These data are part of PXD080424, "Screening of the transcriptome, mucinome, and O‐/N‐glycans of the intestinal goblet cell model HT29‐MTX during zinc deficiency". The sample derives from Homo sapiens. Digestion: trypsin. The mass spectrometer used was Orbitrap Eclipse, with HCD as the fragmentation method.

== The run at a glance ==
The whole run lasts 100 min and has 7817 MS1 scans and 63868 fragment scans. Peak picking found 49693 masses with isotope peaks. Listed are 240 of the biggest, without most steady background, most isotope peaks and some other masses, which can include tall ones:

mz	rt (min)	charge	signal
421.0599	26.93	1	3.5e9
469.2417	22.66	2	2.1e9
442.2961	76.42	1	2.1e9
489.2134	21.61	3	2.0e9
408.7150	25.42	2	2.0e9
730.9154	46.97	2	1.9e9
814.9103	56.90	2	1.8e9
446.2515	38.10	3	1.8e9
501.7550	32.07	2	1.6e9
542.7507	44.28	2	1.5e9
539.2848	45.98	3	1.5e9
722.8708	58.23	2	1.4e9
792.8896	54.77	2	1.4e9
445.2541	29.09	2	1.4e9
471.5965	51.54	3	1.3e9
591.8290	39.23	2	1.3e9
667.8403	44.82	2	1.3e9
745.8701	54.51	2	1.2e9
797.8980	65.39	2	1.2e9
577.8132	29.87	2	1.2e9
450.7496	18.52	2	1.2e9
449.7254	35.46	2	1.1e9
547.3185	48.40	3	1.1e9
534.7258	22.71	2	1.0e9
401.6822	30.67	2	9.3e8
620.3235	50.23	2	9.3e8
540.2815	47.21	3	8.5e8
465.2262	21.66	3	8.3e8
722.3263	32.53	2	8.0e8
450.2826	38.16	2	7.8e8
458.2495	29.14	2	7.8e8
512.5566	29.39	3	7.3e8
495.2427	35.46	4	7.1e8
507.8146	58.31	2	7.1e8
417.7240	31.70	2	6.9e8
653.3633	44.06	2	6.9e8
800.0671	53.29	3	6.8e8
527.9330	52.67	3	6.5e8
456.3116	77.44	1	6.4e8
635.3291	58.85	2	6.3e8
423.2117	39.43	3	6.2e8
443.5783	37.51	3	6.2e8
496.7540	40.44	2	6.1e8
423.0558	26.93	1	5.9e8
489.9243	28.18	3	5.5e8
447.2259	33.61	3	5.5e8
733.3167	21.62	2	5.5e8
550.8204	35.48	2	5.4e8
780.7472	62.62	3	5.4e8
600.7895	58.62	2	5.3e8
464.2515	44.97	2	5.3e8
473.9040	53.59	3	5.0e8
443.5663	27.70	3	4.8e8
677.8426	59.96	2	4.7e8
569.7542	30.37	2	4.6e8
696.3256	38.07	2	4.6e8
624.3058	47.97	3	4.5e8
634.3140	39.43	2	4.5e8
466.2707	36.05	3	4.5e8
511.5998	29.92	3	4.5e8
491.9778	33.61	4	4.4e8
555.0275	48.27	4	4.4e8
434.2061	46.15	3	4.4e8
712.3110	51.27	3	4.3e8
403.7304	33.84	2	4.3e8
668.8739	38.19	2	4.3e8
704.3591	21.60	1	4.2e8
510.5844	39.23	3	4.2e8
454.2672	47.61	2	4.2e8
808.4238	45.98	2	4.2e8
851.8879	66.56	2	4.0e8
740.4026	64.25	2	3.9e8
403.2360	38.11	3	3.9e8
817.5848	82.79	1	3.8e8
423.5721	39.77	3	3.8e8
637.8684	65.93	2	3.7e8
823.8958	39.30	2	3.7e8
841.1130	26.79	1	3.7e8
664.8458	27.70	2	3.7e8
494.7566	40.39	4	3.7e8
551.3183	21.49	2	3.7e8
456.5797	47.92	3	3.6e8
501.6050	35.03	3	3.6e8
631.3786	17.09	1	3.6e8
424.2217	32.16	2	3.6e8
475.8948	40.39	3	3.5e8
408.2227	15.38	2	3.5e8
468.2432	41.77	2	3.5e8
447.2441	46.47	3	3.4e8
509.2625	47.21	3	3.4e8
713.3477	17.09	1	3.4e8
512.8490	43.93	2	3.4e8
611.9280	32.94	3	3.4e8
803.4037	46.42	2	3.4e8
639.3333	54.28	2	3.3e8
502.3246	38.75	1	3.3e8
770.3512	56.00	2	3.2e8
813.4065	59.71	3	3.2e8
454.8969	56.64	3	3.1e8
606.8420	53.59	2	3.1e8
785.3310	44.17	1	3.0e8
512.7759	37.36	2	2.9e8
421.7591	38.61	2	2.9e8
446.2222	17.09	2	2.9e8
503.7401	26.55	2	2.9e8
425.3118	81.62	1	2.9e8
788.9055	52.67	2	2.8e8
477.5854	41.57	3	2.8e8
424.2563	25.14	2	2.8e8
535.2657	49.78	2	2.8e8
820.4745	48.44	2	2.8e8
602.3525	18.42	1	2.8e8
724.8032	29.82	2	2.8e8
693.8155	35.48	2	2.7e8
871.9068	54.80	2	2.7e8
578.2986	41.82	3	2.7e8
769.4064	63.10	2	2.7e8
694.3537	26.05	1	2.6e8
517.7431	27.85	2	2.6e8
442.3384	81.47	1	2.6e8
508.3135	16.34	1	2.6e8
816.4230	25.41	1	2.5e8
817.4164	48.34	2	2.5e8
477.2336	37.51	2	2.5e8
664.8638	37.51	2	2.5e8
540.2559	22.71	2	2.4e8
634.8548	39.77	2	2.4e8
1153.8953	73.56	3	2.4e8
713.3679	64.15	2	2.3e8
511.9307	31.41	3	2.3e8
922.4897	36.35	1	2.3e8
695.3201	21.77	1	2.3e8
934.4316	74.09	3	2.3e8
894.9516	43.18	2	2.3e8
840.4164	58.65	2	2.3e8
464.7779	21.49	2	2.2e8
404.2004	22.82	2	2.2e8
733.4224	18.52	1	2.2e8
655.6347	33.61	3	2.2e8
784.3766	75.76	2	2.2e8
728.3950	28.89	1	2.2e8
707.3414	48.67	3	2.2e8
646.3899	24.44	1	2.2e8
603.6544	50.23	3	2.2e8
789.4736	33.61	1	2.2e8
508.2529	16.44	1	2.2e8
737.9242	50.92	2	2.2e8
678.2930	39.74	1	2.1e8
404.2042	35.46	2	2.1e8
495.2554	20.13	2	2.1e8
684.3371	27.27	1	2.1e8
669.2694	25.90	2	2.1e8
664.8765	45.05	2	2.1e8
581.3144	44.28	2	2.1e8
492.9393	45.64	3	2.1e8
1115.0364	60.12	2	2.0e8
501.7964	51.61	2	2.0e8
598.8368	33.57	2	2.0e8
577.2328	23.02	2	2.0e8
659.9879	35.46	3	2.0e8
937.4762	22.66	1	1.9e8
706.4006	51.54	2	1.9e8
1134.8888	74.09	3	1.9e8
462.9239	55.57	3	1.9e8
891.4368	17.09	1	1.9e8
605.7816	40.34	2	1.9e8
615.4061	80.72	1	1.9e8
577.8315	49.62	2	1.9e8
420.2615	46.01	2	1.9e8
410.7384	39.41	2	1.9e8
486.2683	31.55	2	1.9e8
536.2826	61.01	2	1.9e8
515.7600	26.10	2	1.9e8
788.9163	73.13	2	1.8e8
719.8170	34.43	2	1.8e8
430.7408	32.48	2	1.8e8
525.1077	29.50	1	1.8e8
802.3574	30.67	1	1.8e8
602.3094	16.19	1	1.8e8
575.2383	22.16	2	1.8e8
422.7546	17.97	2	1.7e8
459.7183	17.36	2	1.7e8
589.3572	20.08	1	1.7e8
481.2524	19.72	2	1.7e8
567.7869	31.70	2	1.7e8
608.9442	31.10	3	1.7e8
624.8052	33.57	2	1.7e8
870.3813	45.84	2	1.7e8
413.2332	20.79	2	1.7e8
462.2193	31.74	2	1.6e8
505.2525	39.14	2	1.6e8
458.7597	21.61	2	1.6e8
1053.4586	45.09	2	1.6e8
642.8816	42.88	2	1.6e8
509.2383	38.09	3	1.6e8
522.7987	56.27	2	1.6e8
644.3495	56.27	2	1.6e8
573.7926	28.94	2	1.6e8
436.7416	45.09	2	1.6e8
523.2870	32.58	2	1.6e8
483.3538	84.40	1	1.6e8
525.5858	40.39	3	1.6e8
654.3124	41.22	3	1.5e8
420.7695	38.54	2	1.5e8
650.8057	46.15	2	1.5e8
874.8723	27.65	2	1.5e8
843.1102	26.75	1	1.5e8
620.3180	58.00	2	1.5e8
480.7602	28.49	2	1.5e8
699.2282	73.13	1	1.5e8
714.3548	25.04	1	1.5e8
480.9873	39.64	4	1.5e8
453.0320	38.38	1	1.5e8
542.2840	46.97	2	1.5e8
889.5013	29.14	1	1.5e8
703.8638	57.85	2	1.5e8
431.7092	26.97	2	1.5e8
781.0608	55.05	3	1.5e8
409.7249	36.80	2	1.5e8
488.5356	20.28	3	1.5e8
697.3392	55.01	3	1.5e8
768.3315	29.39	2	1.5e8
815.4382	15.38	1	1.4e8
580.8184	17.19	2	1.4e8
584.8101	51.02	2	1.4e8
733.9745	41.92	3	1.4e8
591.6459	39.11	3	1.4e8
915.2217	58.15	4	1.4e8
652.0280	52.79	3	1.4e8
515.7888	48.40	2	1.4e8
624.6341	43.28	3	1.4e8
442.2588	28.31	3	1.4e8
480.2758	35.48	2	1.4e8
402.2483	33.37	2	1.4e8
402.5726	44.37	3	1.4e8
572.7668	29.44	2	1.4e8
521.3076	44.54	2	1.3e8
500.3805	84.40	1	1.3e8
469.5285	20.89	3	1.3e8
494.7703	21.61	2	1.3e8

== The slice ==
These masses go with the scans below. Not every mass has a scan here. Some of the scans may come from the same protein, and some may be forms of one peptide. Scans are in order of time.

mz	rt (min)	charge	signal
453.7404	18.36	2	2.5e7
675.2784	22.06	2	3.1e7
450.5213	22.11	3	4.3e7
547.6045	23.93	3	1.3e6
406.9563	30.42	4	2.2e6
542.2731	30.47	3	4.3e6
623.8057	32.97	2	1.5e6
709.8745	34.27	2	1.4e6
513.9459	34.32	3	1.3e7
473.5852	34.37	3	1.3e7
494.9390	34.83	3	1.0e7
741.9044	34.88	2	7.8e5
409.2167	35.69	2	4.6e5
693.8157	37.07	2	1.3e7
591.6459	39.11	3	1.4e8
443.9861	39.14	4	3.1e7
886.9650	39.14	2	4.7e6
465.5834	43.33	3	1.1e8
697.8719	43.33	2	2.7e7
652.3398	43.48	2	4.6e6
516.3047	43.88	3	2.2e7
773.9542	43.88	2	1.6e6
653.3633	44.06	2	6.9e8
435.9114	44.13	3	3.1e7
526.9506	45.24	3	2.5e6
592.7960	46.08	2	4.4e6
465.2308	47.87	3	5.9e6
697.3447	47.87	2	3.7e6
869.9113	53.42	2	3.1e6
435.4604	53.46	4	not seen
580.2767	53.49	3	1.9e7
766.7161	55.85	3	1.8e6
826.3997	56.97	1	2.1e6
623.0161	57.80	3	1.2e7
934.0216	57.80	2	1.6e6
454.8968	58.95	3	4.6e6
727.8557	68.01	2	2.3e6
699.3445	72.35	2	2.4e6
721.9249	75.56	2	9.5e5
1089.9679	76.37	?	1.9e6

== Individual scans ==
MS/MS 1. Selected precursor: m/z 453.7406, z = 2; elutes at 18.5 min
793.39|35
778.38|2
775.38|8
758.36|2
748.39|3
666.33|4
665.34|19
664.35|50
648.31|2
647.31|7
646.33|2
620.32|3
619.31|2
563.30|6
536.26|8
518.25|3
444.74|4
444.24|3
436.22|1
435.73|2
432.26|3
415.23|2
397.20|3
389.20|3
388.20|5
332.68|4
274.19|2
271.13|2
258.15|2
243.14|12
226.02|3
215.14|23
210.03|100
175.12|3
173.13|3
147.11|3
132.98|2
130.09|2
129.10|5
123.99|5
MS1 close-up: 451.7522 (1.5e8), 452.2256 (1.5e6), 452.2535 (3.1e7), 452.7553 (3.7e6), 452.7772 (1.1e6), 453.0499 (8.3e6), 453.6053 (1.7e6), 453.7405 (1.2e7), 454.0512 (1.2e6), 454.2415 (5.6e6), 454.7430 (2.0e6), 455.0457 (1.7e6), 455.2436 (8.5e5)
Peptide call: IETMREK, 99%
Peak identities: 129.10 -> y1-H2O; 130.09 -> y1-NH3; 147.11 -> y1; 215.14 -> a2; 243.14 -> b2; 258.15 -> y2-H2O; 332.68 -> y5^2+; 388.20 -> y6-H2O^2+; 397.20 -> y6^2+; 415.23 -> y3-NH3; 432.26 -> y3; 444.74 -> precursor-H2O^2+; 563.30 -> y4; 646.33 -> y5-H2O; 647.31 -> y5-NH3; 664.35 -> y5; 775.38 -> y6-H2O; 793.39 -> y6

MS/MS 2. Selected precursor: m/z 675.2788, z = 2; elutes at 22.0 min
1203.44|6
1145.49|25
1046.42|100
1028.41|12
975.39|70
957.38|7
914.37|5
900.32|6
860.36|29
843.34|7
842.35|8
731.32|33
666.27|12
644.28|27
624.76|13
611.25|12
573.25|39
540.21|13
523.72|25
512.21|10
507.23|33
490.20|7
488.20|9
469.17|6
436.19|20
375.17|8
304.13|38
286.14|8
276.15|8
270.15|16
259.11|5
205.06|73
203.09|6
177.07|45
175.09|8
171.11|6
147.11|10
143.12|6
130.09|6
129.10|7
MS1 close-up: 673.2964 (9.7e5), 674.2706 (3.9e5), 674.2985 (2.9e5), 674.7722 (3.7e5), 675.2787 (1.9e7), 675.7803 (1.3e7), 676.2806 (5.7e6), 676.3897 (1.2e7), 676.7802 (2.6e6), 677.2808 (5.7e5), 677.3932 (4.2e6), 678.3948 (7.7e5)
Peptide call: TCVADESHAGCEK, 99%
Peak identities: 129.10 -> y1-H2O; 130.09 -> y1-NH3; 143.12 -> internal VA-CO; 147.11 -> y1; 171.11 -> internal VA; 175.09 -> internal CV-CO; 177.07 -> a2; 203.09 -> internal CV; 205.06 -> b2; 304.13 -> b3; 375.17 -> b4; 436.19 -> y4; 469.17 -> internal DESH; 488.20 -> y9^2+; 490.20 -> b5; 507.23 -> y5; 523.72 -> y10^2+; 573.25 -> y11^2+; 624.76 -> y12^2+; 644.28 -> y6; 666.27 -> precursor-H2O^2+; 731.32 -> y7; 842.35 -> y8-H2O; 843.34 -> b8; 860.36 -> y8; 914.37 -> b9; 957.38 -> y9-H2O; 975.39 -> y9; 1028.41 -> y10-H2O; 1046.42 -> y10; 1145.49 -> y11; 1203.44 -> b12

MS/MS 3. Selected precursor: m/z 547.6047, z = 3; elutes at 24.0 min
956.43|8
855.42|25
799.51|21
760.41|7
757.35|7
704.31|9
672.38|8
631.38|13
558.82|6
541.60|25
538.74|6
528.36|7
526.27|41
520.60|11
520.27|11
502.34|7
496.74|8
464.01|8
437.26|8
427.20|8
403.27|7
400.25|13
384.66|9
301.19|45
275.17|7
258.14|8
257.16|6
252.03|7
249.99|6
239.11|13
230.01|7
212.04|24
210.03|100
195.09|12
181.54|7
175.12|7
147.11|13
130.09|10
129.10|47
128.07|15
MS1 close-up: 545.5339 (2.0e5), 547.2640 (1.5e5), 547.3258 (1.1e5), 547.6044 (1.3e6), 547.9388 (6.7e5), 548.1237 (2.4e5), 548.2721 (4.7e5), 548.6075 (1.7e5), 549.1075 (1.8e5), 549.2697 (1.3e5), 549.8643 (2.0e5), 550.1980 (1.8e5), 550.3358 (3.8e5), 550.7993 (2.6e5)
Peptide call: [-17.0265]-QEM[+15.9949]HKDLEEVKQK, 98%
Peak identities: 129.10 -> y1-H2O; 130.09 -> y1-NH3; 147.11 -> y1; 257.16 -> y2-H2O; 258.14 -> y2-NH3; 275.17 -> y2; 384.66 -> b6^2+; 403.27 -> y3; 437.26 -> y7^2+; 502.34 -> y4; 526.27 -> precursor-CH4SO^3+; 541.60 -> precursor-H2O^3+; 558.82 -> y9^2+; 631.38 -> y5; 704.31 -> b6-CH4SO; 760.41 -> y6

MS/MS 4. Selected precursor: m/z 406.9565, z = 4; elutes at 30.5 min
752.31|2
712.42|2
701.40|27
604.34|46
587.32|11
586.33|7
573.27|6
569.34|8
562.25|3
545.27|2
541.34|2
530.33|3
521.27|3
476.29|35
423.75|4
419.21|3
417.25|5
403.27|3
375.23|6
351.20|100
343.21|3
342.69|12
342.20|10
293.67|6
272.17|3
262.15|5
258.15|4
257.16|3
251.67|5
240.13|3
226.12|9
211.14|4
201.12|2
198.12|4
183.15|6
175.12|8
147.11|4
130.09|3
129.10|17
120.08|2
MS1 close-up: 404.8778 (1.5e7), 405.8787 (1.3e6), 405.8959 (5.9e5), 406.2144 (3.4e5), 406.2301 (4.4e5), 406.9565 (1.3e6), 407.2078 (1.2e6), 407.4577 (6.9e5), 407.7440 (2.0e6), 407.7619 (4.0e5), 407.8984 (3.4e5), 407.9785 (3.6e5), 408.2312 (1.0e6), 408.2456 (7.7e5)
Peptide call: [-17.0265]-QEMHKDLEEVKQK, 90%
Peak identities: 129.10 -> y1-H2O; 130.09 -> y1-NH3; 147.11 -> y1; 251.67 -> y4^2+; 257.16 -> y2-H2O; 258.15 -> y2-NH3; 403.27 -> y3; 562.25 -> b9^2+; 752.31 -> b6
Apparently also in the isolation window: LPQTLSR (2+), giving 175.12 -> y1; 211.14 -> b2; 262.15 -> y2; 375.23 -> y3; 476.29 -> y4; 604.34 -> y5; 701.40 -> y6

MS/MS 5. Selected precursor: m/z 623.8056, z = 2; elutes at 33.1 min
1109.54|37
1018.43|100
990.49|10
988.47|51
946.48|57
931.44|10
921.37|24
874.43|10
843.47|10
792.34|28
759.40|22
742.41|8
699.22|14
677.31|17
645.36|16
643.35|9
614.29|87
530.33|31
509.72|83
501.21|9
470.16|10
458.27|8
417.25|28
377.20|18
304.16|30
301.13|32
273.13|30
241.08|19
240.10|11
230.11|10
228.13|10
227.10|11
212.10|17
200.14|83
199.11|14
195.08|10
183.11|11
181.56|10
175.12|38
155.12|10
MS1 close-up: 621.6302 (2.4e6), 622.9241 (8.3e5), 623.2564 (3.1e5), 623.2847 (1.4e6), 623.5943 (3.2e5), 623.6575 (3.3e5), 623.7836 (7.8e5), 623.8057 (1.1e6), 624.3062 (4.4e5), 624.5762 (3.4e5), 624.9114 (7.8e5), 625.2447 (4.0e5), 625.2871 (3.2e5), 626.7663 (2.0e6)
Peptide call: HYCTVANPVSR, 99%
Peak identities: 175.12 -> y1; 273.13 -> a2; 301.13 -> b2; 458.27 -> y4; 643.35 -> y6; 742.41 -> y7; 843.47 -> y8; 946.48 -> y9; 1109.54 -> y10

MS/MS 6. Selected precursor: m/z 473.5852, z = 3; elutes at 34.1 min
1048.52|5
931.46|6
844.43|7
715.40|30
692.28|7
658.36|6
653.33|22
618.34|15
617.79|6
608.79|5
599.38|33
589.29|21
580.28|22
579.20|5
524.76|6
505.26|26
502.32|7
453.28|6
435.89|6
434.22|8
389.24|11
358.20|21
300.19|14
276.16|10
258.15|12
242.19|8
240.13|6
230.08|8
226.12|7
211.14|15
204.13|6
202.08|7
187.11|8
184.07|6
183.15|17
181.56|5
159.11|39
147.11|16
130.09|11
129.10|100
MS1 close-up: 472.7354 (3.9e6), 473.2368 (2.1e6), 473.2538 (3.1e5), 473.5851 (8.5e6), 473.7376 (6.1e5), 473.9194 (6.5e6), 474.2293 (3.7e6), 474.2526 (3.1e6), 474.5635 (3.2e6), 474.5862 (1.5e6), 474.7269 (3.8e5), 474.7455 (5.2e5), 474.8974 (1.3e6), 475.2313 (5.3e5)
Peptide call: LKECCDKPLLEK, 99%
Peak identities: 129.10 -> y1-H2O; 130.09 -> y1-NH3; 147.11 -> y1; 242.19 -> b2; 258.15 -> y2-H2O; 276.16 -> y2; 300.19 -> y5^2+; 389.24 -> y3; 435.89 -> y11^3+; 502.32 -> y4; 524.76 -> y9^2+; 580.28 -> y10-H2O^2+; 589.29 -> y10^2+; 599.38 -> y5; 653.33 -> y11^2+; 692.28 -> b6; 1048.52 -> y9

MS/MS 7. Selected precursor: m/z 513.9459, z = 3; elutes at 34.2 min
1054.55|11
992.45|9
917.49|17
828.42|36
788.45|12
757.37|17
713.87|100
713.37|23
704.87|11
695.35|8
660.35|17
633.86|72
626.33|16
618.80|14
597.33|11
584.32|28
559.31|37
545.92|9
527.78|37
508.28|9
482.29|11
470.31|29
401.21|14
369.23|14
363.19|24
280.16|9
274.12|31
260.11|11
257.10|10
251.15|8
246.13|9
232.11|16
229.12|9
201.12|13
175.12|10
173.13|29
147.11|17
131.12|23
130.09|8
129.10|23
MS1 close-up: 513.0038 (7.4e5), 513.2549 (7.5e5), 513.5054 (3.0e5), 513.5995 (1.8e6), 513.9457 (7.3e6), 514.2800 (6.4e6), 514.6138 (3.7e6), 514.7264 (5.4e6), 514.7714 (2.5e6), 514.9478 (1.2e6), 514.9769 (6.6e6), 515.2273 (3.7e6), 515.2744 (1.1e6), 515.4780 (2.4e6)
Peptide call: LC[+57.0215]VLHEKTPVSEK, 99%
Peak identities: 129.10 -> y1-H2O; 130.09 -> y1-NH3; 147.11 -> y1; 232.11 -> internal C[+57.0215]V-CO; 246.13 -> a2; 251.15 -> internal LH; 260.11 -> internal C[+57.0215]V; 274.12 -> b2; 280.16 -> y5^2+; 363.19 -> y3; 508.28 -> precursor-NH3^3+; 527.78 -> y9^2+; 559.31 -> y5; 584.32 -> y10^2+; 633.86 -> y11^2+; 660.35 -> y6; 704.87 -> y12-H2O^2+; 713.87 -> y12^2+; 788.45 -> y7; 917.49 -> y8; 1054.55 -> y9

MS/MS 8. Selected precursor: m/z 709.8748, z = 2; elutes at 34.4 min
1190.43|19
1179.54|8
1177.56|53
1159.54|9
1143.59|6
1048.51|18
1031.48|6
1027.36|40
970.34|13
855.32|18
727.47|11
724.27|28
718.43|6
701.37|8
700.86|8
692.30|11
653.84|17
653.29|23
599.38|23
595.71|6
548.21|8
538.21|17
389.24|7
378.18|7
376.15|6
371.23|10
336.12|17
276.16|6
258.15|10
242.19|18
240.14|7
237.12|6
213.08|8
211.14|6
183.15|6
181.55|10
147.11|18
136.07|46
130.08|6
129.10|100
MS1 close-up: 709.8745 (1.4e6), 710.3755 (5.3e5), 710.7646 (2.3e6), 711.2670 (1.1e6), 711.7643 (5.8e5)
The same neutral mass as scan 6, in a different charge state and at about the same time. Shared peaks include scan 6's b2, y1, y2, y3, y5 and y9.
Peptide call: LKECCDKPLLEK, 99%
Peak identities: 129.10 -> y1-H2O; 130.08 -> y1-NH3; 147.11 -> y1; 242.19 -> b2; 258.15 -> y2-H2O; 276.16 -> y2; 371.23 -> b3; 389.24 -> y3; 599.38 -> y5; 700.86 -> precursor-H2O^2+; 701.37 -> precursor-NH3^2+; 727.47 -> y6; 1031.48 -> y9-NH3; 1048.51 -> y9; 1143.59 -> b10; 1159.54 -> y10-H2O; 1177.56 -> y10

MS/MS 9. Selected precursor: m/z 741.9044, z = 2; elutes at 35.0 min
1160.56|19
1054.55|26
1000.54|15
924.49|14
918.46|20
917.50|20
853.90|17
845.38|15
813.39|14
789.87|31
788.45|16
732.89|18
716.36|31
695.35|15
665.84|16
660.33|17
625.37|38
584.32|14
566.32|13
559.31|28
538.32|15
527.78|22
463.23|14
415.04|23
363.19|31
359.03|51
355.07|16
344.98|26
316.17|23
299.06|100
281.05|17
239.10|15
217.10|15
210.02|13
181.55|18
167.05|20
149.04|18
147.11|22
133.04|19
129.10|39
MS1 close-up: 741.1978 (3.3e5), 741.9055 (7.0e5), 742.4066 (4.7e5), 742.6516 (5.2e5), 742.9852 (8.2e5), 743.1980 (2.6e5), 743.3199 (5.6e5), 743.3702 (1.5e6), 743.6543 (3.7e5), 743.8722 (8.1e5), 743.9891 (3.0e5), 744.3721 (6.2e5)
Compared with scan 7, the neutral mass is about 57.02 Da lighter. Recurring here: that scan's y1, y3, y5, y7, y8, y9, y9^2+ and y10^2+. Shifted by that mass: scan 7's b2 to 217.10.
Peptide call: LCVLHEKTPVSEK, 99%
Peak identities: 129.10 -> y1-H2O; 147.11 -> y1; 217.10 -> b2; 316.17 -> b3; 363.19 -> y3; 527.78 -> y9^2+; 538.32 -> a5; 559.31 -> y5; 566.32 -> b5; 584.32 -> y10^2+; 660.33 -> b12-NH3^2+; 695.35 -> b6; 732.89 -> precursor-H2O^2+; 788.45 -> y7; 917.50 -> y8; 924.49 -> b8; 1054.55 -> y9

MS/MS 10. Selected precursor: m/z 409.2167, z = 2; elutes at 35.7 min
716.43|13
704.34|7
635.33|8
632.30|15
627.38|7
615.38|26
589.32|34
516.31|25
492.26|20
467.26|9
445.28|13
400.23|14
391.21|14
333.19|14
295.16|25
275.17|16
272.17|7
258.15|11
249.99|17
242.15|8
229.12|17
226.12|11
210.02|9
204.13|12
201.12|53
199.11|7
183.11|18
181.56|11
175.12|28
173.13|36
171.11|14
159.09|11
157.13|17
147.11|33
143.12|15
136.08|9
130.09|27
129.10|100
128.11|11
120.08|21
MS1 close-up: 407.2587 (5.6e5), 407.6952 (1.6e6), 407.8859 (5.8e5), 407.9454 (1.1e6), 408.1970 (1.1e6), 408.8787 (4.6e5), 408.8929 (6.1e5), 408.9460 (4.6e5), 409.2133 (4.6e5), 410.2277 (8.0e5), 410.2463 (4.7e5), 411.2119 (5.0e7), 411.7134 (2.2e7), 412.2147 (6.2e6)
Peptide call: IDPTLCR, 98%
Peak identities: 175.12 -> y1; 201.12 -> a2; 229.12 -> b2; 295.16 -> y5^2+; 391.21 -> y3; 492.26 -> y4; 589.32 -> y5; 704.34 -> y6

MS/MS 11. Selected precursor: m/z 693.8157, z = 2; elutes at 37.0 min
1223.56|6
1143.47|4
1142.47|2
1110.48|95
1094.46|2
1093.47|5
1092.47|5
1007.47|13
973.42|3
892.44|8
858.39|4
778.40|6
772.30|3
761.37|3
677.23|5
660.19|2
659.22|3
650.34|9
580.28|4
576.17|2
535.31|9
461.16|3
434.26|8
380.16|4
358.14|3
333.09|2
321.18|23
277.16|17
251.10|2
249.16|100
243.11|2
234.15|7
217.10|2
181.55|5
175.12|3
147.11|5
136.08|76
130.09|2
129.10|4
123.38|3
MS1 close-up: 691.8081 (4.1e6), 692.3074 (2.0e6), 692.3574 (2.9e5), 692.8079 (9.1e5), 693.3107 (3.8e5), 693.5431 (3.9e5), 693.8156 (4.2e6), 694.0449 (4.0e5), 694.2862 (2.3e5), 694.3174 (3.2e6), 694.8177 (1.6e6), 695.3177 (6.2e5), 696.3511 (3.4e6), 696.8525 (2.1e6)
Peptide call: YICDNQDTISSK, 99%
Peak identities: 129.10 -> y1-H2O; 130.09 -> y1-NH3; 136.08 -> Y immonium; 147.11 -> y1; 234.15 -> y2; 249.16 -> a2; 277.16 -> b2; 321.18 -> y3; 333.09 -> internal CDN; 358.14 -> internal DNQ; 380.16 -> b3; 434.26 -> y4; 535.31 -> y5; 650.34 -> y6; 761.37 -> y7-NH3; 778.40 -> y7; 892.44 -> y8; 1007.47 -> y9; 1092.47 -> y10-H2O; 1093.47 -> y10-H2O iso1; 1110.48 -> y10; 1223.56 -> y11

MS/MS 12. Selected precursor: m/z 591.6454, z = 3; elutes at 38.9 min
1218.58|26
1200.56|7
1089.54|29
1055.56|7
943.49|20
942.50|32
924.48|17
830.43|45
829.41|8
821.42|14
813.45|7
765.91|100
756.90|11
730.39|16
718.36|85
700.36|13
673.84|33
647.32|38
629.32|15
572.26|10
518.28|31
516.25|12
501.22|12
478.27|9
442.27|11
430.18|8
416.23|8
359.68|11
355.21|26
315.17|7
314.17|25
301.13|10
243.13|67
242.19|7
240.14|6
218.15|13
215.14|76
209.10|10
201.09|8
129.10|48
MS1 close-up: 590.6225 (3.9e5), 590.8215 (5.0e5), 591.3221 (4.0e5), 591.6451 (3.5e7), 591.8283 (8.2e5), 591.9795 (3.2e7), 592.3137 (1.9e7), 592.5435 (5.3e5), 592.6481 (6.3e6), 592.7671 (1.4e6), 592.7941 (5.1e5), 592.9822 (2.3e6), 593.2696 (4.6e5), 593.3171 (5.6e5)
Peptide call: LEALKEGGGSLAEYHAK, 99%
Peak identities: 129.10 -> y1-H2O; 201.09 -> internal EA; 209.10 -> internal HA; 215.14 -> a2; 218.15 -> y2; 242.19 -> internal LK; 243.13 -> b2; 301.13 -> internal YH; 314.17 -> b3; 315.17 -> internal KEG; 355.21 -> y3; 359.68 -> y6^2+; 416.23 -> y7^2+; 430.18 -> internal EYH; 442.27 -> internal EALK; 518.28 -> y4; 647.32 -> y5; 673.84 -> y13^2+; 718.36 -> y6; 730.39 -> y14^2+; 756.90 -> y15-H2O^2+; 765.91 -> y15^2+; 821.42 -> y16-H2O^2+; 830.43 -> y16^2+; 924.48 -> b10-H2O; 942.50 -> b10; 1089.54 -> y11; 1218.58 -> y12

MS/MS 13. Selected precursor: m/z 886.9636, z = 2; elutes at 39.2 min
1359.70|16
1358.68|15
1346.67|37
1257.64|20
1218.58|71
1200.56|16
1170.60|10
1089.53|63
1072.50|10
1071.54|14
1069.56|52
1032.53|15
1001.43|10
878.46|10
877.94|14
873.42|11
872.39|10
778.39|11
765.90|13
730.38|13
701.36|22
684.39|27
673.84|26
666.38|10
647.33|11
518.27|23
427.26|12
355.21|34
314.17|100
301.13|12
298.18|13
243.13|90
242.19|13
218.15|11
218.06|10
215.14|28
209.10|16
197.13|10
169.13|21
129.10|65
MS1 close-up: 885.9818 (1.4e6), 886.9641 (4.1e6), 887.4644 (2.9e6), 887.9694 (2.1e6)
The same neutral mass as scan 12, at another charge and at about the same time. Shared peaks include scan 12's y3, y4, y5, y11, y12, y13^2+, y14^2+ and y15^2+.
Peptide call: LEALKEGGGSLAEYHAK, 99%
Peak identities: 129.10 -> y1-H2O; 209.10 -> internal HA; 215.14 -> a2; 218.15 -> y2; 242.19 -> internal LK; 243.13 -> b2; 301.13 -> internal YH; 314.17 -> b3; 355.21 -> y3; 427.26 -> b4; 518.27 -> y4; 647.33 -> y5; 666.38 -> b6-H2O; 673.84 -> y13^2+; 684.39 -> b6; 701.36 -> b14-NH3^2+; 730.38 -> y14^2+; 765.90 -> y15^2+; 778.39 -> b15^2+; 878.46 -> precursor-NH3^2+; 1032.53 -> y10; 1071.54 -> y11-H2O; 1072.50 -> y11-NH3; 1089.53 -> y11; 1200.56 -> y12-H2O; 1218.58 -> y12; 1346.67 -> y13

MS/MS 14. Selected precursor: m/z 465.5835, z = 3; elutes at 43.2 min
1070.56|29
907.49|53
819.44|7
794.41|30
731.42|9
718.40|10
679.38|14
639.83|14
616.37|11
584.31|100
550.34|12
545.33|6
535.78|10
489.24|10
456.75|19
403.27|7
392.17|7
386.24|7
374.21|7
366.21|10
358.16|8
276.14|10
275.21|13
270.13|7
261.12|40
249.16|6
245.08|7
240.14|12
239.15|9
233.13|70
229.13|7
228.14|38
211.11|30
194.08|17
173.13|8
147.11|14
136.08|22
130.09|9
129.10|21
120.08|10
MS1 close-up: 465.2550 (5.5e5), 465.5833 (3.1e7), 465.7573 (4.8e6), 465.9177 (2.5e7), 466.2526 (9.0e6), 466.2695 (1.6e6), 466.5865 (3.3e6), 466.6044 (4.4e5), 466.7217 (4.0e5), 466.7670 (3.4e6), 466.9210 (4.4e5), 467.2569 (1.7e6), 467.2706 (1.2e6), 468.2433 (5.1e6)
Peptide call: VQPYLDEFQKK, 99%
Peak identities: 120.08 -> F immonium; 129.10 -> y1-H2O; 130.09 -> y1-NH3; 136.08 -> Y immonium; 147.11 -> y1; 211.11 -> b2-NH3; 228.14 -> b2; 233.13 -> internal PY-CO; 245.08 -> internal DE; 261.12 -> internal PY; 275.21 -> y2; 358.16 -> internal LDE; 386.24 -> y3-NH3; 403.27 -> y3; 489.24 -> internal PYLD; 535.78 -> y8^2+; 550.34 -> y4; 584.31 -> y9^2+; 639.83 -> y10-NH3^2+; 679.38 -> y5; 794.41 -> y6; 907.49 -> y7; 1070.56 -> y8

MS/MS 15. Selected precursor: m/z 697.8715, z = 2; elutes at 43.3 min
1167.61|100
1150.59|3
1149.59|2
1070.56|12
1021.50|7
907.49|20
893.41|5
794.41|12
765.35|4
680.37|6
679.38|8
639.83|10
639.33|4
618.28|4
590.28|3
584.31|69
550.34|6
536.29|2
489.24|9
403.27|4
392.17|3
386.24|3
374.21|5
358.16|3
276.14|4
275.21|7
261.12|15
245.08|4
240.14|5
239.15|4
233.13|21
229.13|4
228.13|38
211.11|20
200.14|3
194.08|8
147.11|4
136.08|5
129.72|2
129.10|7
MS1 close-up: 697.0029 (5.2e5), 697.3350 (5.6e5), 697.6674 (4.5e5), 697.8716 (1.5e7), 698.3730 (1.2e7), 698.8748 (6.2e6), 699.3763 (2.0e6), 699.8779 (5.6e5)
The same neutral mass as scan 14, at another charge and at about the same time. The peaks in common include that scan's y2, y3, y4, y5, y6, y7, y8 and y9^2+.
Peptide call: VQPYLDEFQKK, 99%
Peak identities: 129.10 -> y1-H2O; 136.08 -> Y immonium; 147.11 -> y1; 200.14 -> a2; 211.11 -> b2-NH3; 228.13 -> b2; 233.13 -> internal PY-CO; 245.08 -> internal DE; 261.12 -> internal PY; 275.21 -> y2; 276.14 -> internal FQ; 358.16 -> internal LDE; 374.21 -> internal PYL; 386.24 -> y3-NH3; 403.27 -> y3; 489.24 -> internal PYLD; 550.34 -> y4; 584.31 -> y9^2+; 618.28 -> internal PYLDE; 639.33 -> y10-H2O^2+; 639.83 -> y10-NH3^2+; 679.38 -> y5; 765.35 -> internal PYLDEF; 794.41 -> y6; 907.49 -> y7; 1070.56 -> y8; 1149.59 -> y9-H2O; 1150.59 -> y9-NH3; 1167.61 -> y9

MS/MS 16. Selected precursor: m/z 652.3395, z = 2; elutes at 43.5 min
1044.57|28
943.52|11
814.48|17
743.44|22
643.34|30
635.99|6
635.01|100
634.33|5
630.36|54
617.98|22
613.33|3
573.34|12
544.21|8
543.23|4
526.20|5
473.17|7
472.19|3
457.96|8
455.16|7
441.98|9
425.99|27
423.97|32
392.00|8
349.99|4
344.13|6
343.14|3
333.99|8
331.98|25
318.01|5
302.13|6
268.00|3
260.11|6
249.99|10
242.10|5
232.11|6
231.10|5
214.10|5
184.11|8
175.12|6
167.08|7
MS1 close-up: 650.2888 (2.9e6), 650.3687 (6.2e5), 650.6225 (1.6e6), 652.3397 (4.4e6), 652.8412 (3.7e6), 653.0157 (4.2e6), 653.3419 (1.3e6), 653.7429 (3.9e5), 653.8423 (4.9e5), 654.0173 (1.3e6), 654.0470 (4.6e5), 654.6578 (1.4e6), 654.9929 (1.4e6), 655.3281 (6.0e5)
Peptide call: QMTEAIGPSTIR, 99%
Peak identities: 175.12 -> y1; 231.10 -> internal TE; 232.11 -> a2; 242.10 -> b2-H2O; 260.11 -> b2; 302.13 -> internal TEA; 343.14 -> b3-H2O; 344.13 -> b3-NH3; 472.19 -> b4-H2O; 473.17 -> b4-NH3; 544.21 -> b5-NH3; 573.34 -> y5; 613.33 -> y6-NH3; 630.36 -> y6; 643.34 -> precursor-H2O^2+; 743.44 -> y7; 814.48 -> y8; 943.52 -> y9; 1044.57 -> y10

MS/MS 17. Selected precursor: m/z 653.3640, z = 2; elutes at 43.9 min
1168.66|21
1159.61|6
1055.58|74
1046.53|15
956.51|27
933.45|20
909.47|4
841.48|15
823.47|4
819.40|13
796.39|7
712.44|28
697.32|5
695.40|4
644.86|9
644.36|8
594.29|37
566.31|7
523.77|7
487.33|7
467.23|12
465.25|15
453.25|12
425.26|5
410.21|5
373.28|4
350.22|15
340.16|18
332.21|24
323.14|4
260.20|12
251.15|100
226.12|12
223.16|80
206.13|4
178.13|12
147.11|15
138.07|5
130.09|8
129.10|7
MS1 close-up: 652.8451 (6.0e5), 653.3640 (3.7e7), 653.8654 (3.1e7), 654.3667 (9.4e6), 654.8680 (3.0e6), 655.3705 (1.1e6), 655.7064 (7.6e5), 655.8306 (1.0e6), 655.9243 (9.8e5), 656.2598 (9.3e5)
Peptide call: HLVDEPQNLIK, 99%
Peak identities: 129.10 -> y1-H2O; 130.09 -> y1-NH3; 147.11 -> y1; 223.16 -> a2; 226.12 -> internal PQ; 251.15 -> b2; 260.20 -> y2; 332.21 -> b3-H2O; 340.16 -> internal PQN; 350.22 -> b3; 373.28 -> y3; 410.21 -> b7^2+; 453.25 -> internal PQNL; 465.25 -> b4; 467.23 -> b8^2+; 487.33 -> y4; 523.77 -> b9^2+; 594.29 -> b5; 644.36 -> precursor-H2O^2+; 644.86 -> precursor-NH3^2+; 695.40 -> y6-NH3; 712.44 -> y6; 819.40 -> b7; 823.47 -> y7-H2O; 841.48 -> y7; 933.45 -> b8; 956.51 -> y8; 1046.53 -> b9; 1055.58 -> y9; 1159.61 -> b10; 1168.66 -> y10

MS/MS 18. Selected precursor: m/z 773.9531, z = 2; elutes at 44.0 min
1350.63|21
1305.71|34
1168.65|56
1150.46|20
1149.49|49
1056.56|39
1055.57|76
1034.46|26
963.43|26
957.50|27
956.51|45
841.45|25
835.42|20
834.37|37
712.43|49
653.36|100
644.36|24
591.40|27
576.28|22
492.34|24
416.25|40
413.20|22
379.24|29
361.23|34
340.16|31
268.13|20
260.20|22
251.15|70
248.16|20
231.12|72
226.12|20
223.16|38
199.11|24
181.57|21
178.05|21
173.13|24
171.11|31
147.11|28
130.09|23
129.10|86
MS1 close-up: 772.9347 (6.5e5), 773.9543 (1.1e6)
Relative to scan 17, this peptide measures about 241.18 Da heavier. Shared peaks include that scan's y1, y2, y6, y8, y9 and y10. Moved by the same mass, divided by the ion's charge: scan 17's b2 to 492.34 (b4 here), b3 to 591.40 (b5 here), b9^2+ to 644.36 (b11^2+ here).
Peptide call: LKHLVDEPQNLIK, 99%
Peak identities: 129.10 -> y1-H2O; 130.09 -> y1-NH3; 147.11 -> y1; 223.16 -> internal HL-CO; 251.15 -> internal HL; 260.20 -> y2; 340.16 -> internal PQN; 361.23 -> b3-H2O; 379.24 -> b3; 492.34 -> b4; 591.40 -> b5; 644.36 -> b11^2+; 653.36 -> y11^2+; 712.43 -> y6; 956.51 -> y8; 1055.57 -> y9; 1168.65 -> y10; 1305.71 -> y11

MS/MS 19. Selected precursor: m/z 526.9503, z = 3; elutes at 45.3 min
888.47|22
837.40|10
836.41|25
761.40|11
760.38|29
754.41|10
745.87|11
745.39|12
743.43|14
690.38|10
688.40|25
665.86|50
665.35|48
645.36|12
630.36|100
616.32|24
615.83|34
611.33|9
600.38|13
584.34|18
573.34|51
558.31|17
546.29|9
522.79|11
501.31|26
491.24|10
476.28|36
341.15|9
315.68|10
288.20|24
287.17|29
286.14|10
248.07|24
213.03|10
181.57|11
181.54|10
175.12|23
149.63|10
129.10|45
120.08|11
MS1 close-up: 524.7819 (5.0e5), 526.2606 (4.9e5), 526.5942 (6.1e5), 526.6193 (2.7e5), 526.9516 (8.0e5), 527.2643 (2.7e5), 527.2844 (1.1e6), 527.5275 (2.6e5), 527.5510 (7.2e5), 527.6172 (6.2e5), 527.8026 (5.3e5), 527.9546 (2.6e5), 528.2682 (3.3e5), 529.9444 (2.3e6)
Relative to scan 16, this peptide measures about 275.16 Da heavier. Shared peaks include scan 16's y1, y5, y6 and y7.
Peptide call: FKQMTEAIGPSTIR, 99%
Peak identities: 120.08 -> F immonium; 175.12 -> y1; 287.17 -> y5^2+; 288.20 -> y2; 315.68 -> y6^2+; 476.28 -> y4; 522.79 -> y10^2+; 573.34 -> y5; 630.36 -> y6; 743.43 -> y7; 836.41 -> b7

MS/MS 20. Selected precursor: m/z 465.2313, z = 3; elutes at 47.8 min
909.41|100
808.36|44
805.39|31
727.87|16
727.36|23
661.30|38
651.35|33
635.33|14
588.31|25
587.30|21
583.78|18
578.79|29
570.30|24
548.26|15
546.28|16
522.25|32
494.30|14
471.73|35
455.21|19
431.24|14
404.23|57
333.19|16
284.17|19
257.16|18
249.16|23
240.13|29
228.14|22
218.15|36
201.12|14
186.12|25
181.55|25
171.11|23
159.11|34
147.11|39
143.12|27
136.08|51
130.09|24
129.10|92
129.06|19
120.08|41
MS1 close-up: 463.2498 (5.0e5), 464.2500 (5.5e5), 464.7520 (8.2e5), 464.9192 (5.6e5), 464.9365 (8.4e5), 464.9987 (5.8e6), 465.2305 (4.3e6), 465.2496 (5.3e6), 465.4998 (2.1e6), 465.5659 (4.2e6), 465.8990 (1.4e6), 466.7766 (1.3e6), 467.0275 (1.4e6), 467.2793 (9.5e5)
Peptide call: GAVASVTFDDFHK, 99%
Peak identities: 120.08 -> F immonium; 129.06 -> b2; 129.10 -> y1-H2O; 130.09 -> y1-NH3; 147.11 -> y1; 228.14 -> b3; 284.17 -> y2; 431.24 -> y3; 455.21 -> y7^2+; 548.26 -> y9^2+; 583.78 -> y10^2+; 661.30 -> y5; 808.36 -> y6; 909.41 -> y7

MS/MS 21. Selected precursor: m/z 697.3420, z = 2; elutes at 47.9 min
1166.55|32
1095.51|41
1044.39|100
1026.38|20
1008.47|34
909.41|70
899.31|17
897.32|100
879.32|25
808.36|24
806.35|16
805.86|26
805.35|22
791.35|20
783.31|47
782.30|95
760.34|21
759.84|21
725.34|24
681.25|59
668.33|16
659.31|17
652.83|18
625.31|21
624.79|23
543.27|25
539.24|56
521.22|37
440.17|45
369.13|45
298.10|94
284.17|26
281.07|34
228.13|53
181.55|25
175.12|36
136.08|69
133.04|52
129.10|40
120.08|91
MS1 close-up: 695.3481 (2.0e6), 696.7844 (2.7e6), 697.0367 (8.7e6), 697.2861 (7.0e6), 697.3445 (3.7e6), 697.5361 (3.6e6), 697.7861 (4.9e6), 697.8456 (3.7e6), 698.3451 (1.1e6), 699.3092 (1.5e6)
Same neutral mass as scan 20, at another charge and at about the same time. Recurring here: scan 20's b3, y2, y6 and y7.
Peptide call: GAVASVTFDDFHK, 99%
Peak identities: 120.08 -> F immonium; 129.10 -> y1-H2O; 228.13 -> b3; 284.17 -> y2; 624.79 -> y11-NH3^2+; 808.36 -> y6; 909.41 -> y7; 1008.47 -> y8; 1095.51 -> y9; 1166.55 -> y10

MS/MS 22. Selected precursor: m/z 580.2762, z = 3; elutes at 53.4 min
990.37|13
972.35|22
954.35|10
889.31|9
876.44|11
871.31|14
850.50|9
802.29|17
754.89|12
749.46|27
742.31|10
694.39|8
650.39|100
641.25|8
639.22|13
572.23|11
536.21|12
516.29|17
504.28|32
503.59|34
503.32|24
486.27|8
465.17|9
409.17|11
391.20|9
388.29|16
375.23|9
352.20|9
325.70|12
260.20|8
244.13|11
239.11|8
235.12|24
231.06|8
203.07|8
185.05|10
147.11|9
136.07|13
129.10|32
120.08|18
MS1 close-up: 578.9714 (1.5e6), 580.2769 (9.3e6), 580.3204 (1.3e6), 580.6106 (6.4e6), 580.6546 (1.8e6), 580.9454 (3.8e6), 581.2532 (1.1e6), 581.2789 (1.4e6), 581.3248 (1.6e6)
Peptide call: DDPHACYSTVFDKLK, 99%
Peak identities: 120.08 -> F immonium; 129.10 -> y1-H2O; 136.07 -> Y immonium; 147.11 -> y1; 203.07 -> a2; 231.06 -> b2; 235.12 -> internal PH; 244.13 -> internal DK; 260.20 -> y2; 325.70 -> y5^2+; 375.23 -> y6^2+; 388.29 -> y3; 391.20 -> internal FDK; 409.17 -> internal PHAC; 465.17 -> b4; 503.32 -> y4; 503.59 -> y13^3+; 536.21 -> b5; 572.23 -> internal PHACY; 639.22 -> b6; 650.39 -> y5; 749.46 -> y6; 754.89 -> y13^2+; 802.29 -> b7; 850.50 -> y7; 871.31 -> b8-H2O; 889.31 -> b8; 972.35 -> b9-H2O; 990.37 -> b9

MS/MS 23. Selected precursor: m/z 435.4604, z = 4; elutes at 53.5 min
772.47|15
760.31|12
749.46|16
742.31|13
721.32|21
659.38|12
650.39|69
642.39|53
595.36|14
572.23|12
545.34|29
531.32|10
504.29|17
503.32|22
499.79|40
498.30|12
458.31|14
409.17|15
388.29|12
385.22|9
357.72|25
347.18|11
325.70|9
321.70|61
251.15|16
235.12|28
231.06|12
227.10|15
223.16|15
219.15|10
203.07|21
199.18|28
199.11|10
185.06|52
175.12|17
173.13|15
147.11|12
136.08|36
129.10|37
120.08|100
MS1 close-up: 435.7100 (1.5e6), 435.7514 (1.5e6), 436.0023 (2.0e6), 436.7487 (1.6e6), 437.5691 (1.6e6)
Same neutral mass as scan 22, at another charge and at about the same time. Recurring here: that scan's b2, y1, y3, y4, y5, y5^2+ and y6.
Peptide call: DDPHACYSTVFDKLK, 90%
Peak identities: 120.08 -> F immonium; 129.10 -> y1-H2O; 136.08 -> Y immonium; 147.11 -> y1; 203.07 -> a2; 231.06 -> b2; 325.70 -> y5^2+; 388.29 -> y3; 409.17 -> internal PHAC; 503.32 -> y4; 504.29 -> internal FDKL; 572.23 -> internal PHACY; 650.39 -> y5; 749.46 -> y6

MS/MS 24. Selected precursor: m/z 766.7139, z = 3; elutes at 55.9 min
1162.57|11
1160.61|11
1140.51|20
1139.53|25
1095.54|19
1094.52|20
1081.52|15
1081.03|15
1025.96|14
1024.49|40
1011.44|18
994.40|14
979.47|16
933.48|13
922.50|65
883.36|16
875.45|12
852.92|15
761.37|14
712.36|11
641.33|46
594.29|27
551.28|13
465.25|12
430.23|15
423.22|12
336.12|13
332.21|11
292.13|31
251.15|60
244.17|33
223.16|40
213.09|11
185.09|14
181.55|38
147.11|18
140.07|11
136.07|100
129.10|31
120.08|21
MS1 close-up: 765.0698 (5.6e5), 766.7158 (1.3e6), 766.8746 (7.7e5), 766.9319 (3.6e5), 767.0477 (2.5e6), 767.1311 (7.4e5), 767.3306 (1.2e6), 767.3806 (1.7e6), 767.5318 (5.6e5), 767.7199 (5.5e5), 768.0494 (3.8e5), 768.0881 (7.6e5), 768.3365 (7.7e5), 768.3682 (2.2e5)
Relative to scan 17, this peptide measures about 992.41 Da heavier. Shared peaks include scan 17's b2, b4, b5 and y1.
Peptide call: HLVDEPQNLIKQNCDQFEK, 99%
Peak identities: 120.08 -> F immonium; 129.10 -> y1-H2O; 147.11 -> y1; 223.16 -> a2; 251.15 -> b2; 332.21 -> b3-H2O; 423.22 -> y3; 465.25 -> b4; 551.28 -> y4; 594.29 -> b5; 852.92 -> y14^2+; 883.36 -> y7; 994.40 -> y8-NH3; 1011.44 -> y8; 1024.49 -> y17^2+; 1081.03 -> y18^2+; 1139.53 -> y9

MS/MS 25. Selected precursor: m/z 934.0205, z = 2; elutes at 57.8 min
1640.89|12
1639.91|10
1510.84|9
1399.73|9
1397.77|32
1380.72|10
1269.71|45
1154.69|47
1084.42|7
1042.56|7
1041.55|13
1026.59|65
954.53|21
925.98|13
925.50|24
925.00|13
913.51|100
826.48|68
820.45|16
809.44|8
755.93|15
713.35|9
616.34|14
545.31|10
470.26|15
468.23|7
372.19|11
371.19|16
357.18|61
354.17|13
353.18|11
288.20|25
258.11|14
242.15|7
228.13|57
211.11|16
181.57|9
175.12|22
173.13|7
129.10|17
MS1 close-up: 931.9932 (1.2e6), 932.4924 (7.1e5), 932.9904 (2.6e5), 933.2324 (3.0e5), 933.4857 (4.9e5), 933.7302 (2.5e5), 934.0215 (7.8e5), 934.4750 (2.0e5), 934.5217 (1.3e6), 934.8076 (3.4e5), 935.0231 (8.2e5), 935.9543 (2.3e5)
Peptide call: VQELQDKLSPLAQELR, 99%
Peak identities: 175.12 -> y1; 211.11 -> b2-NH3; 228.13 -> b2; 242.15 -> internal LQ; 258.11 -> internal QE; 288.20 -> y2; 353.18 -> internal QEL-H2O; 357.18 -> b3; 371.19 -> internal QEL; 372.19 -> internal QDK; 470.26 -> b4; 545.31 -> y4; 616.34 -> y5; 713.35 -> b6; 755.93 -> y13^2+; 820.45 -> y14^2+; 826.48 -> y7; 913.51 -> y8; 925.00 -> precursor-H2O^2+; 925.50 -> precursor-NH3^2+; 954.53 -> b8; 1026.59 -> y9; 1041.55 -> b9; 1154.69 -> y10; 1269.71 -> y11; 1397.77 -> y12; 1639.91 -> y14

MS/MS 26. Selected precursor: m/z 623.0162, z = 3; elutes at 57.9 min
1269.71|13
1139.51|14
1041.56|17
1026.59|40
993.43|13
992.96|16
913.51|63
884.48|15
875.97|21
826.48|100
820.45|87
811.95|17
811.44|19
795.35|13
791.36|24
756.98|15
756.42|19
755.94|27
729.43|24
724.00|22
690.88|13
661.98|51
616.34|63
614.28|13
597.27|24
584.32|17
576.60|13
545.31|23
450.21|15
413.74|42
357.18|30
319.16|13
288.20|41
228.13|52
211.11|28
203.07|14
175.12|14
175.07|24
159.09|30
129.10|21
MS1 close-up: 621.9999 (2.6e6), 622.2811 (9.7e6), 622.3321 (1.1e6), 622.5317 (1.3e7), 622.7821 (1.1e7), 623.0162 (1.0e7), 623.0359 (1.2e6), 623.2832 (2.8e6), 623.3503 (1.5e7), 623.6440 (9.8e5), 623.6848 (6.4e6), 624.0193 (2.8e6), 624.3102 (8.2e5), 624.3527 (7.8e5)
Same neutral mass as scan 25, at another charge and at about the same time. Recurring here: scan 25's y4, y5, y7, y8, y9, y11, y13^2+ and y14^2+.
Peptide call: VQELQDKLSPLAQELR, 99%
Peak identities: 175.12 -> y1; 211.11 -> b2-NH3; 228.13 -> b2; 288.20 -> y2; 357.18 -> b3; 413.74 -> y7^2+; 545.31 -> y4; 616.34 -> y5; 690.88 -> y12-NH3^2+; 729.43 -> y6; 755.94 -> y13^2+; 811.44 -> y14-H2O^2+; 820.45 -> y14^2+; 826.48 -> y7; 875.97 -> y15-NH3^2+; 884.48 -> y15^2+; 913.51 -> y8; 1026.59 -> y9; 1041.56 -> b9; 1269.71 -> y11

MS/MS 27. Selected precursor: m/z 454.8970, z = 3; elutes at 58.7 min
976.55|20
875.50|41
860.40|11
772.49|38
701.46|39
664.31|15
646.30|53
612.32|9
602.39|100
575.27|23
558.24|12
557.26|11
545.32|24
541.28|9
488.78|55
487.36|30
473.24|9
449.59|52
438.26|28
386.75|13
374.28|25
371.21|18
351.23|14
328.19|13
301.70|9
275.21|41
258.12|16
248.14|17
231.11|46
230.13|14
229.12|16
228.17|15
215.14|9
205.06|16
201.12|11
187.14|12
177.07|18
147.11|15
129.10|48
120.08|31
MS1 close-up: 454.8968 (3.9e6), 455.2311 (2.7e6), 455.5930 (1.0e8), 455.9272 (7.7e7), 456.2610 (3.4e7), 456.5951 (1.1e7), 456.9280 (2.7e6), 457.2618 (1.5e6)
Peptide call: SLHTLFGDELCK, 50%
Peak identities: 120.08 -> F immonium; 129.10 -> y1-H2O; 147.11 -> y1; 201.12 -> b2; 664.31 -> y6

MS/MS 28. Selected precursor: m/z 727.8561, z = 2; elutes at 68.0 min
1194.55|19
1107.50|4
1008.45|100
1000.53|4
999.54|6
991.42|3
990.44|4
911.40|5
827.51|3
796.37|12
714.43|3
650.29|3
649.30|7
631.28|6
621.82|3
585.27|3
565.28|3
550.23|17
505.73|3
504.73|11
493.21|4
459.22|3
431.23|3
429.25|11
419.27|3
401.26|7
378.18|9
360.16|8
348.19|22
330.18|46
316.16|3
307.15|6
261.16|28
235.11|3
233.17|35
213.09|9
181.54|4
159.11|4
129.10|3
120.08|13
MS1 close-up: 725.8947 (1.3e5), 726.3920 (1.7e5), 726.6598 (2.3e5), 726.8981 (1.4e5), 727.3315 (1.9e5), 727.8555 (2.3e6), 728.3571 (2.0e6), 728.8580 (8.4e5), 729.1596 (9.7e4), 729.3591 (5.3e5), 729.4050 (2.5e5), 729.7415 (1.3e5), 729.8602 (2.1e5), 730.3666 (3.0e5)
Peptide call: LFSVPDFVGDAC[+57.0215]K, 99%
Peak identities: 120.08 -> F immonium; 129.10 -> y1-H2O; 213.09 -> internal PD; 233.17 -> a2; 235.11 -> internal FS; 261.16 -> b2; 307.15 -> y2; 330.18 -> b3-H2O; 348.19 -> b3; 360.16 -> internal PDF; 378.18 -> y3; 429.25 -> b4-H2O; 431.23 -> internal FSVP; 459.22 -> internal VPDF; 493.21 -> y4; 504.73 -> y9^2+; 550.23 -> y5; 631.28 -> internal PDFVGD; 649.30 -> y6; 796.37 -> y7; 911.40 -> y8; 990.44 -> y9-H2O; 991.42 -> y9-NH3; 1008.45 -> y9; 1194.55 -> y11

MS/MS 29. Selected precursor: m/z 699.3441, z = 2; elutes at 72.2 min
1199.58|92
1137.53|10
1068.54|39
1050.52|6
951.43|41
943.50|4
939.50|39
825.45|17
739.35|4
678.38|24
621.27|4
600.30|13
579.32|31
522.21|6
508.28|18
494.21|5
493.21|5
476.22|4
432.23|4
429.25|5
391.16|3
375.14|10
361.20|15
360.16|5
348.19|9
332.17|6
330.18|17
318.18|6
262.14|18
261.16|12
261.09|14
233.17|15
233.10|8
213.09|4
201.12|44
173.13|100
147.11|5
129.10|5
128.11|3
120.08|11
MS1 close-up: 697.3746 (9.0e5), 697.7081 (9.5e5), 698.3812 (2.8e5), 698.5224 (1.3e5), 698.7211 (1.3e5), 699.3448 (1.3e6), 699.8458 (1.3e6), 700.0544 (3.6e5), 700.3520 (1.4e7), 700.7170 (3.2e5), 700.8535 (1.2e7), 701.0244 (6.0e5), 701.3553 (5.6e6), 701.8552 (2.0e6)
Against scan 28, the neutral mass is about 57.02 Da lighter. The peaks in common include that scan's b2 and b3. Shifted by that mass, divided by the ion's charge: scan 28's y5 to 493.21, y7 to 739.35, y9 to 951.43, y9^2+ to 476.22, y11 to 1137.53.
Peptide call: LFSVPDFVGDACK, 99%
Peak identities: 120.08 -> F immonium; 129.10 -> y1-H2O; 147.11 -> y1; 233.10 -> y2-NH3; 233.17 -> a2; 261.16 -> b2; 330.18 -> b3-H2O; 348.19 -> b3; 360.16 -> internal PDF; 429.25 -> b4-H2O; 476.22 -> y9^2+; 493.21 -> y5; 739.35 -> y7; 951.43 -> y9; 1137.53 -> y11

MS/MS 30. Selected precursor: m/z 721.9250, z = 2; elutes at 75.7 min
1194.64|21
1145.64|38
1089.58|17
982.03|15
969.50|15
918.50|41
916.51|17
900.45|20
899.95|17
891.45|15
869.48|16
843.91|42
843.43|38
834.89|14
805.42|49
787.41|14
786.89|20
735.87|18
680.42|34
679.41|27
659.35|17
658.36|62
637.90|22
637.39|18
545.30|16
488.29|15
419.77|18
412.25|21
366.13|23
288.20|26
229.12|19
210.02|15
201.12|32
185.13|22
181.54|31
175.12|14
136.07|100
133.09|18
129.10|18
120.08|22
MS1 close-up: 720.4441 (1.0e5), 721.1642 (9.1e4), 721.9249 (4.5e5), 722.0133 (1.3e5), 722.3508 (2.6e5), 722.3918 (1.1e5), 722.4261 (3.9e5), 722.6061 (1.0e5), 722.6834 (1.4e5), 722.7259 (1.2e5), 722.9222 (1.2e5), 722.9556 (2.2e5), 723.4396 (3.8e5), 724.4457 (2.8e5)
Peptide call: IALGGLLFPASN[+0.9840]LR, 95%
Peak identities: 120.08 -> F immonium; 175.12 -> y1; 185.13 -> b2; 288.20 -> y2; 412.25 -> b5; 658.36 -> y6; 787.41 -> y7-H2O; 805.42 -> y7; 918.50 -> y8; 1145.64 -> y11

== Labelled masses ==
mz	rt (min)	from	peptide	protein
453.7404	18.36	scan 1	IETMREK	ALB of Bos taurus, a contaminant
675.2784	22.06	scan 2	TCVADESHAGCEK	ALB of Bos taurus, a contaminant
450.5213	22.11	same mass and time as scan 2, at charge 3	TCVADESHAGCEK	ALB of Bos taurus, a contaminant
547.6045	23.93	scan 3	[-17.0265]-QEM[+15.9949]HKDLEEVKQK	APOA1 of Bos taurus, a contaminant
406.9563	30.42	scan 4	[-17.0265]-QEMHKDLEEVKQK	APOA1 of Bos taurus, a contaminant
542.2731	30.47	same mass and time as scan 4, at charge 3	[-17.0265]-QEMHKDLEEVKQK	APOA1 of Bos taurus, a contaminant
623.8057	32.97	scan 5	HYCTVANPVSR	MVP
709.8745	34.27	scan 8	LKECCDKPLLEK	ALB of Bos taurus, a contaminant
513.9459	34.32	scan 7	LC[+57.0215]VLHEKTPVSEK	ALB of Bos taurus, a contaminant
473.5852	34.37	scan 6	LKECCDKPLLEK	ALB of Bos taurus, a contaminant
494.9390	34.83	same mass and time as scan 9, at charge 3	LCVLHEKTPVSEK	ALB of Bos taurus, a contaminant
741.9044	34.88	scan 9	LCVLHEKTPVSEK	ALB of Bos taurus, a contaminant
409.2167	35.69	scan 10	IDPTLCR	EIF2S3 (or a close relative)
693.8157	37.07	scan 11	YICDNQDTISSK	ALB of Bos taurus, a contaminant
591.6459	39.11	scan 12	LEALKEGGGSLAEYHAK	APOA1 of Bos taurus, a contaminant
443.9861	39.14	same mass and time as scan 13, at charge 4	LEALKEGGGSLAEYHAK	APOA1 of Bos taurus, a contaminant
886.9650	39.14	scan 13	LEALKEGGGSLAEYHAK	APOA1 of Bos taurus, a contaminant
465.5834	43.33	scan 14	VQPYLDEFQKK	APOA1 of Bos taurus, a contaminant
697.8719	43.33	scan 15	VQPYLDEFQKK	APOA1 of Bos taurus, a contaminant
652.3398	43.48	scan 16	QMTEAIGPSTIR	MVP
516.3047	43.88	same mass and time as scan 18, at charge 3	LKHLVDEPQNLIK	ALB of Bos taurus, a contaminant
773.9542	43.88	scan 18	LKHLVDEPQNLIK	ALB of Bos taurus, a contaminant
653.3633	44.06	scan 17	HLVDEPQNLIK	ALB of Bos taurus, a contaminant
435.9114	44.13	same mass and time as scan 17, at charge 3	HLVDEPQNLIK	ALB of Bos taurus, a contaminant
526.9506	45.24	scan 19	FKQMTEAIGPSTIR	MVP
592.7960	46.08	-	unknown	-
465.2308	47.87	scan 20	GAVASVTFDDFHK	MVP
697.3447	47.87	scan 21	GAVASVTFDDFHK	MVP
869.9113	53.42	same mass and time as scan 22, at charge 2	DDPHACYSTVFDKLK	ALB of Bos taurus, a contaminant
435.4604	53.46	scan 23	DDPHACYSTVFDKLK	ALB of Bos taurus, a contaminant
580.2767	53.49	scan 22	DDPHACYSTVFDKLK	ALB of Bos taurus, a contaminant
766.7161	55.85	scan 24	HLVDEPQNLIKQNCDQFEK	ALB of Bos taurus, a contaminant
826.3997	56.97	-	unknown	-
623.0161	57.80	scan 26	VQELQDKLSPLAQELR	APOA1 of Bos taurus, a contaminant
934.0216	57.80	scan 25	VQELQDKLSPLAQELR	APOA1 of Bos taurus, a contaminant
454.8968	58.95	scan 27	SLHTLFGDELCK (only a guess)	ALB of Bos taurus, a contaminant, if the peptide is right
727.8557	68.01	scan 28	LFSVPDFVGDAC[+57.0215]K	MVP
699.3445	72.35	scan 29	LFSVPDFVGDACK	MVP
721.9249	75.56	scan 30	IALGGLLFPASN[+0.9840]LR	SHBG
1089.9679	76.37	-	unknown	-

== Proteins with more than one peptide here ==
- Scans 1, 2, 6, 7, 8, 9, 11, 17, 18, 22, 23 and 24: 9 peptides of Albumin (ALB, P02769, Bos taurus), a common contaminant. These scans cover residues 76-88, 205-211, 286-309, 387-420 and 483-495 of its 607 residues. Scan 27 may belong here too.
- Scans 3, 4, 12, 13, 14, 15, 25 and 26: 4 peptides of Apolipoprotein A-I (APOA1, P15497, Bos taurus), a common contaminant. These scans cover residues 107-130, 157-172 and 201-217 of its 265 residues.
- Scans 5, 16, 19, 20, 21, 28 and 29: 5 peptides of Major vault protein (MVP, Q14764). These scans cover residues 57-67, 561-573, 581-593 and 795-808 of its 893 residues.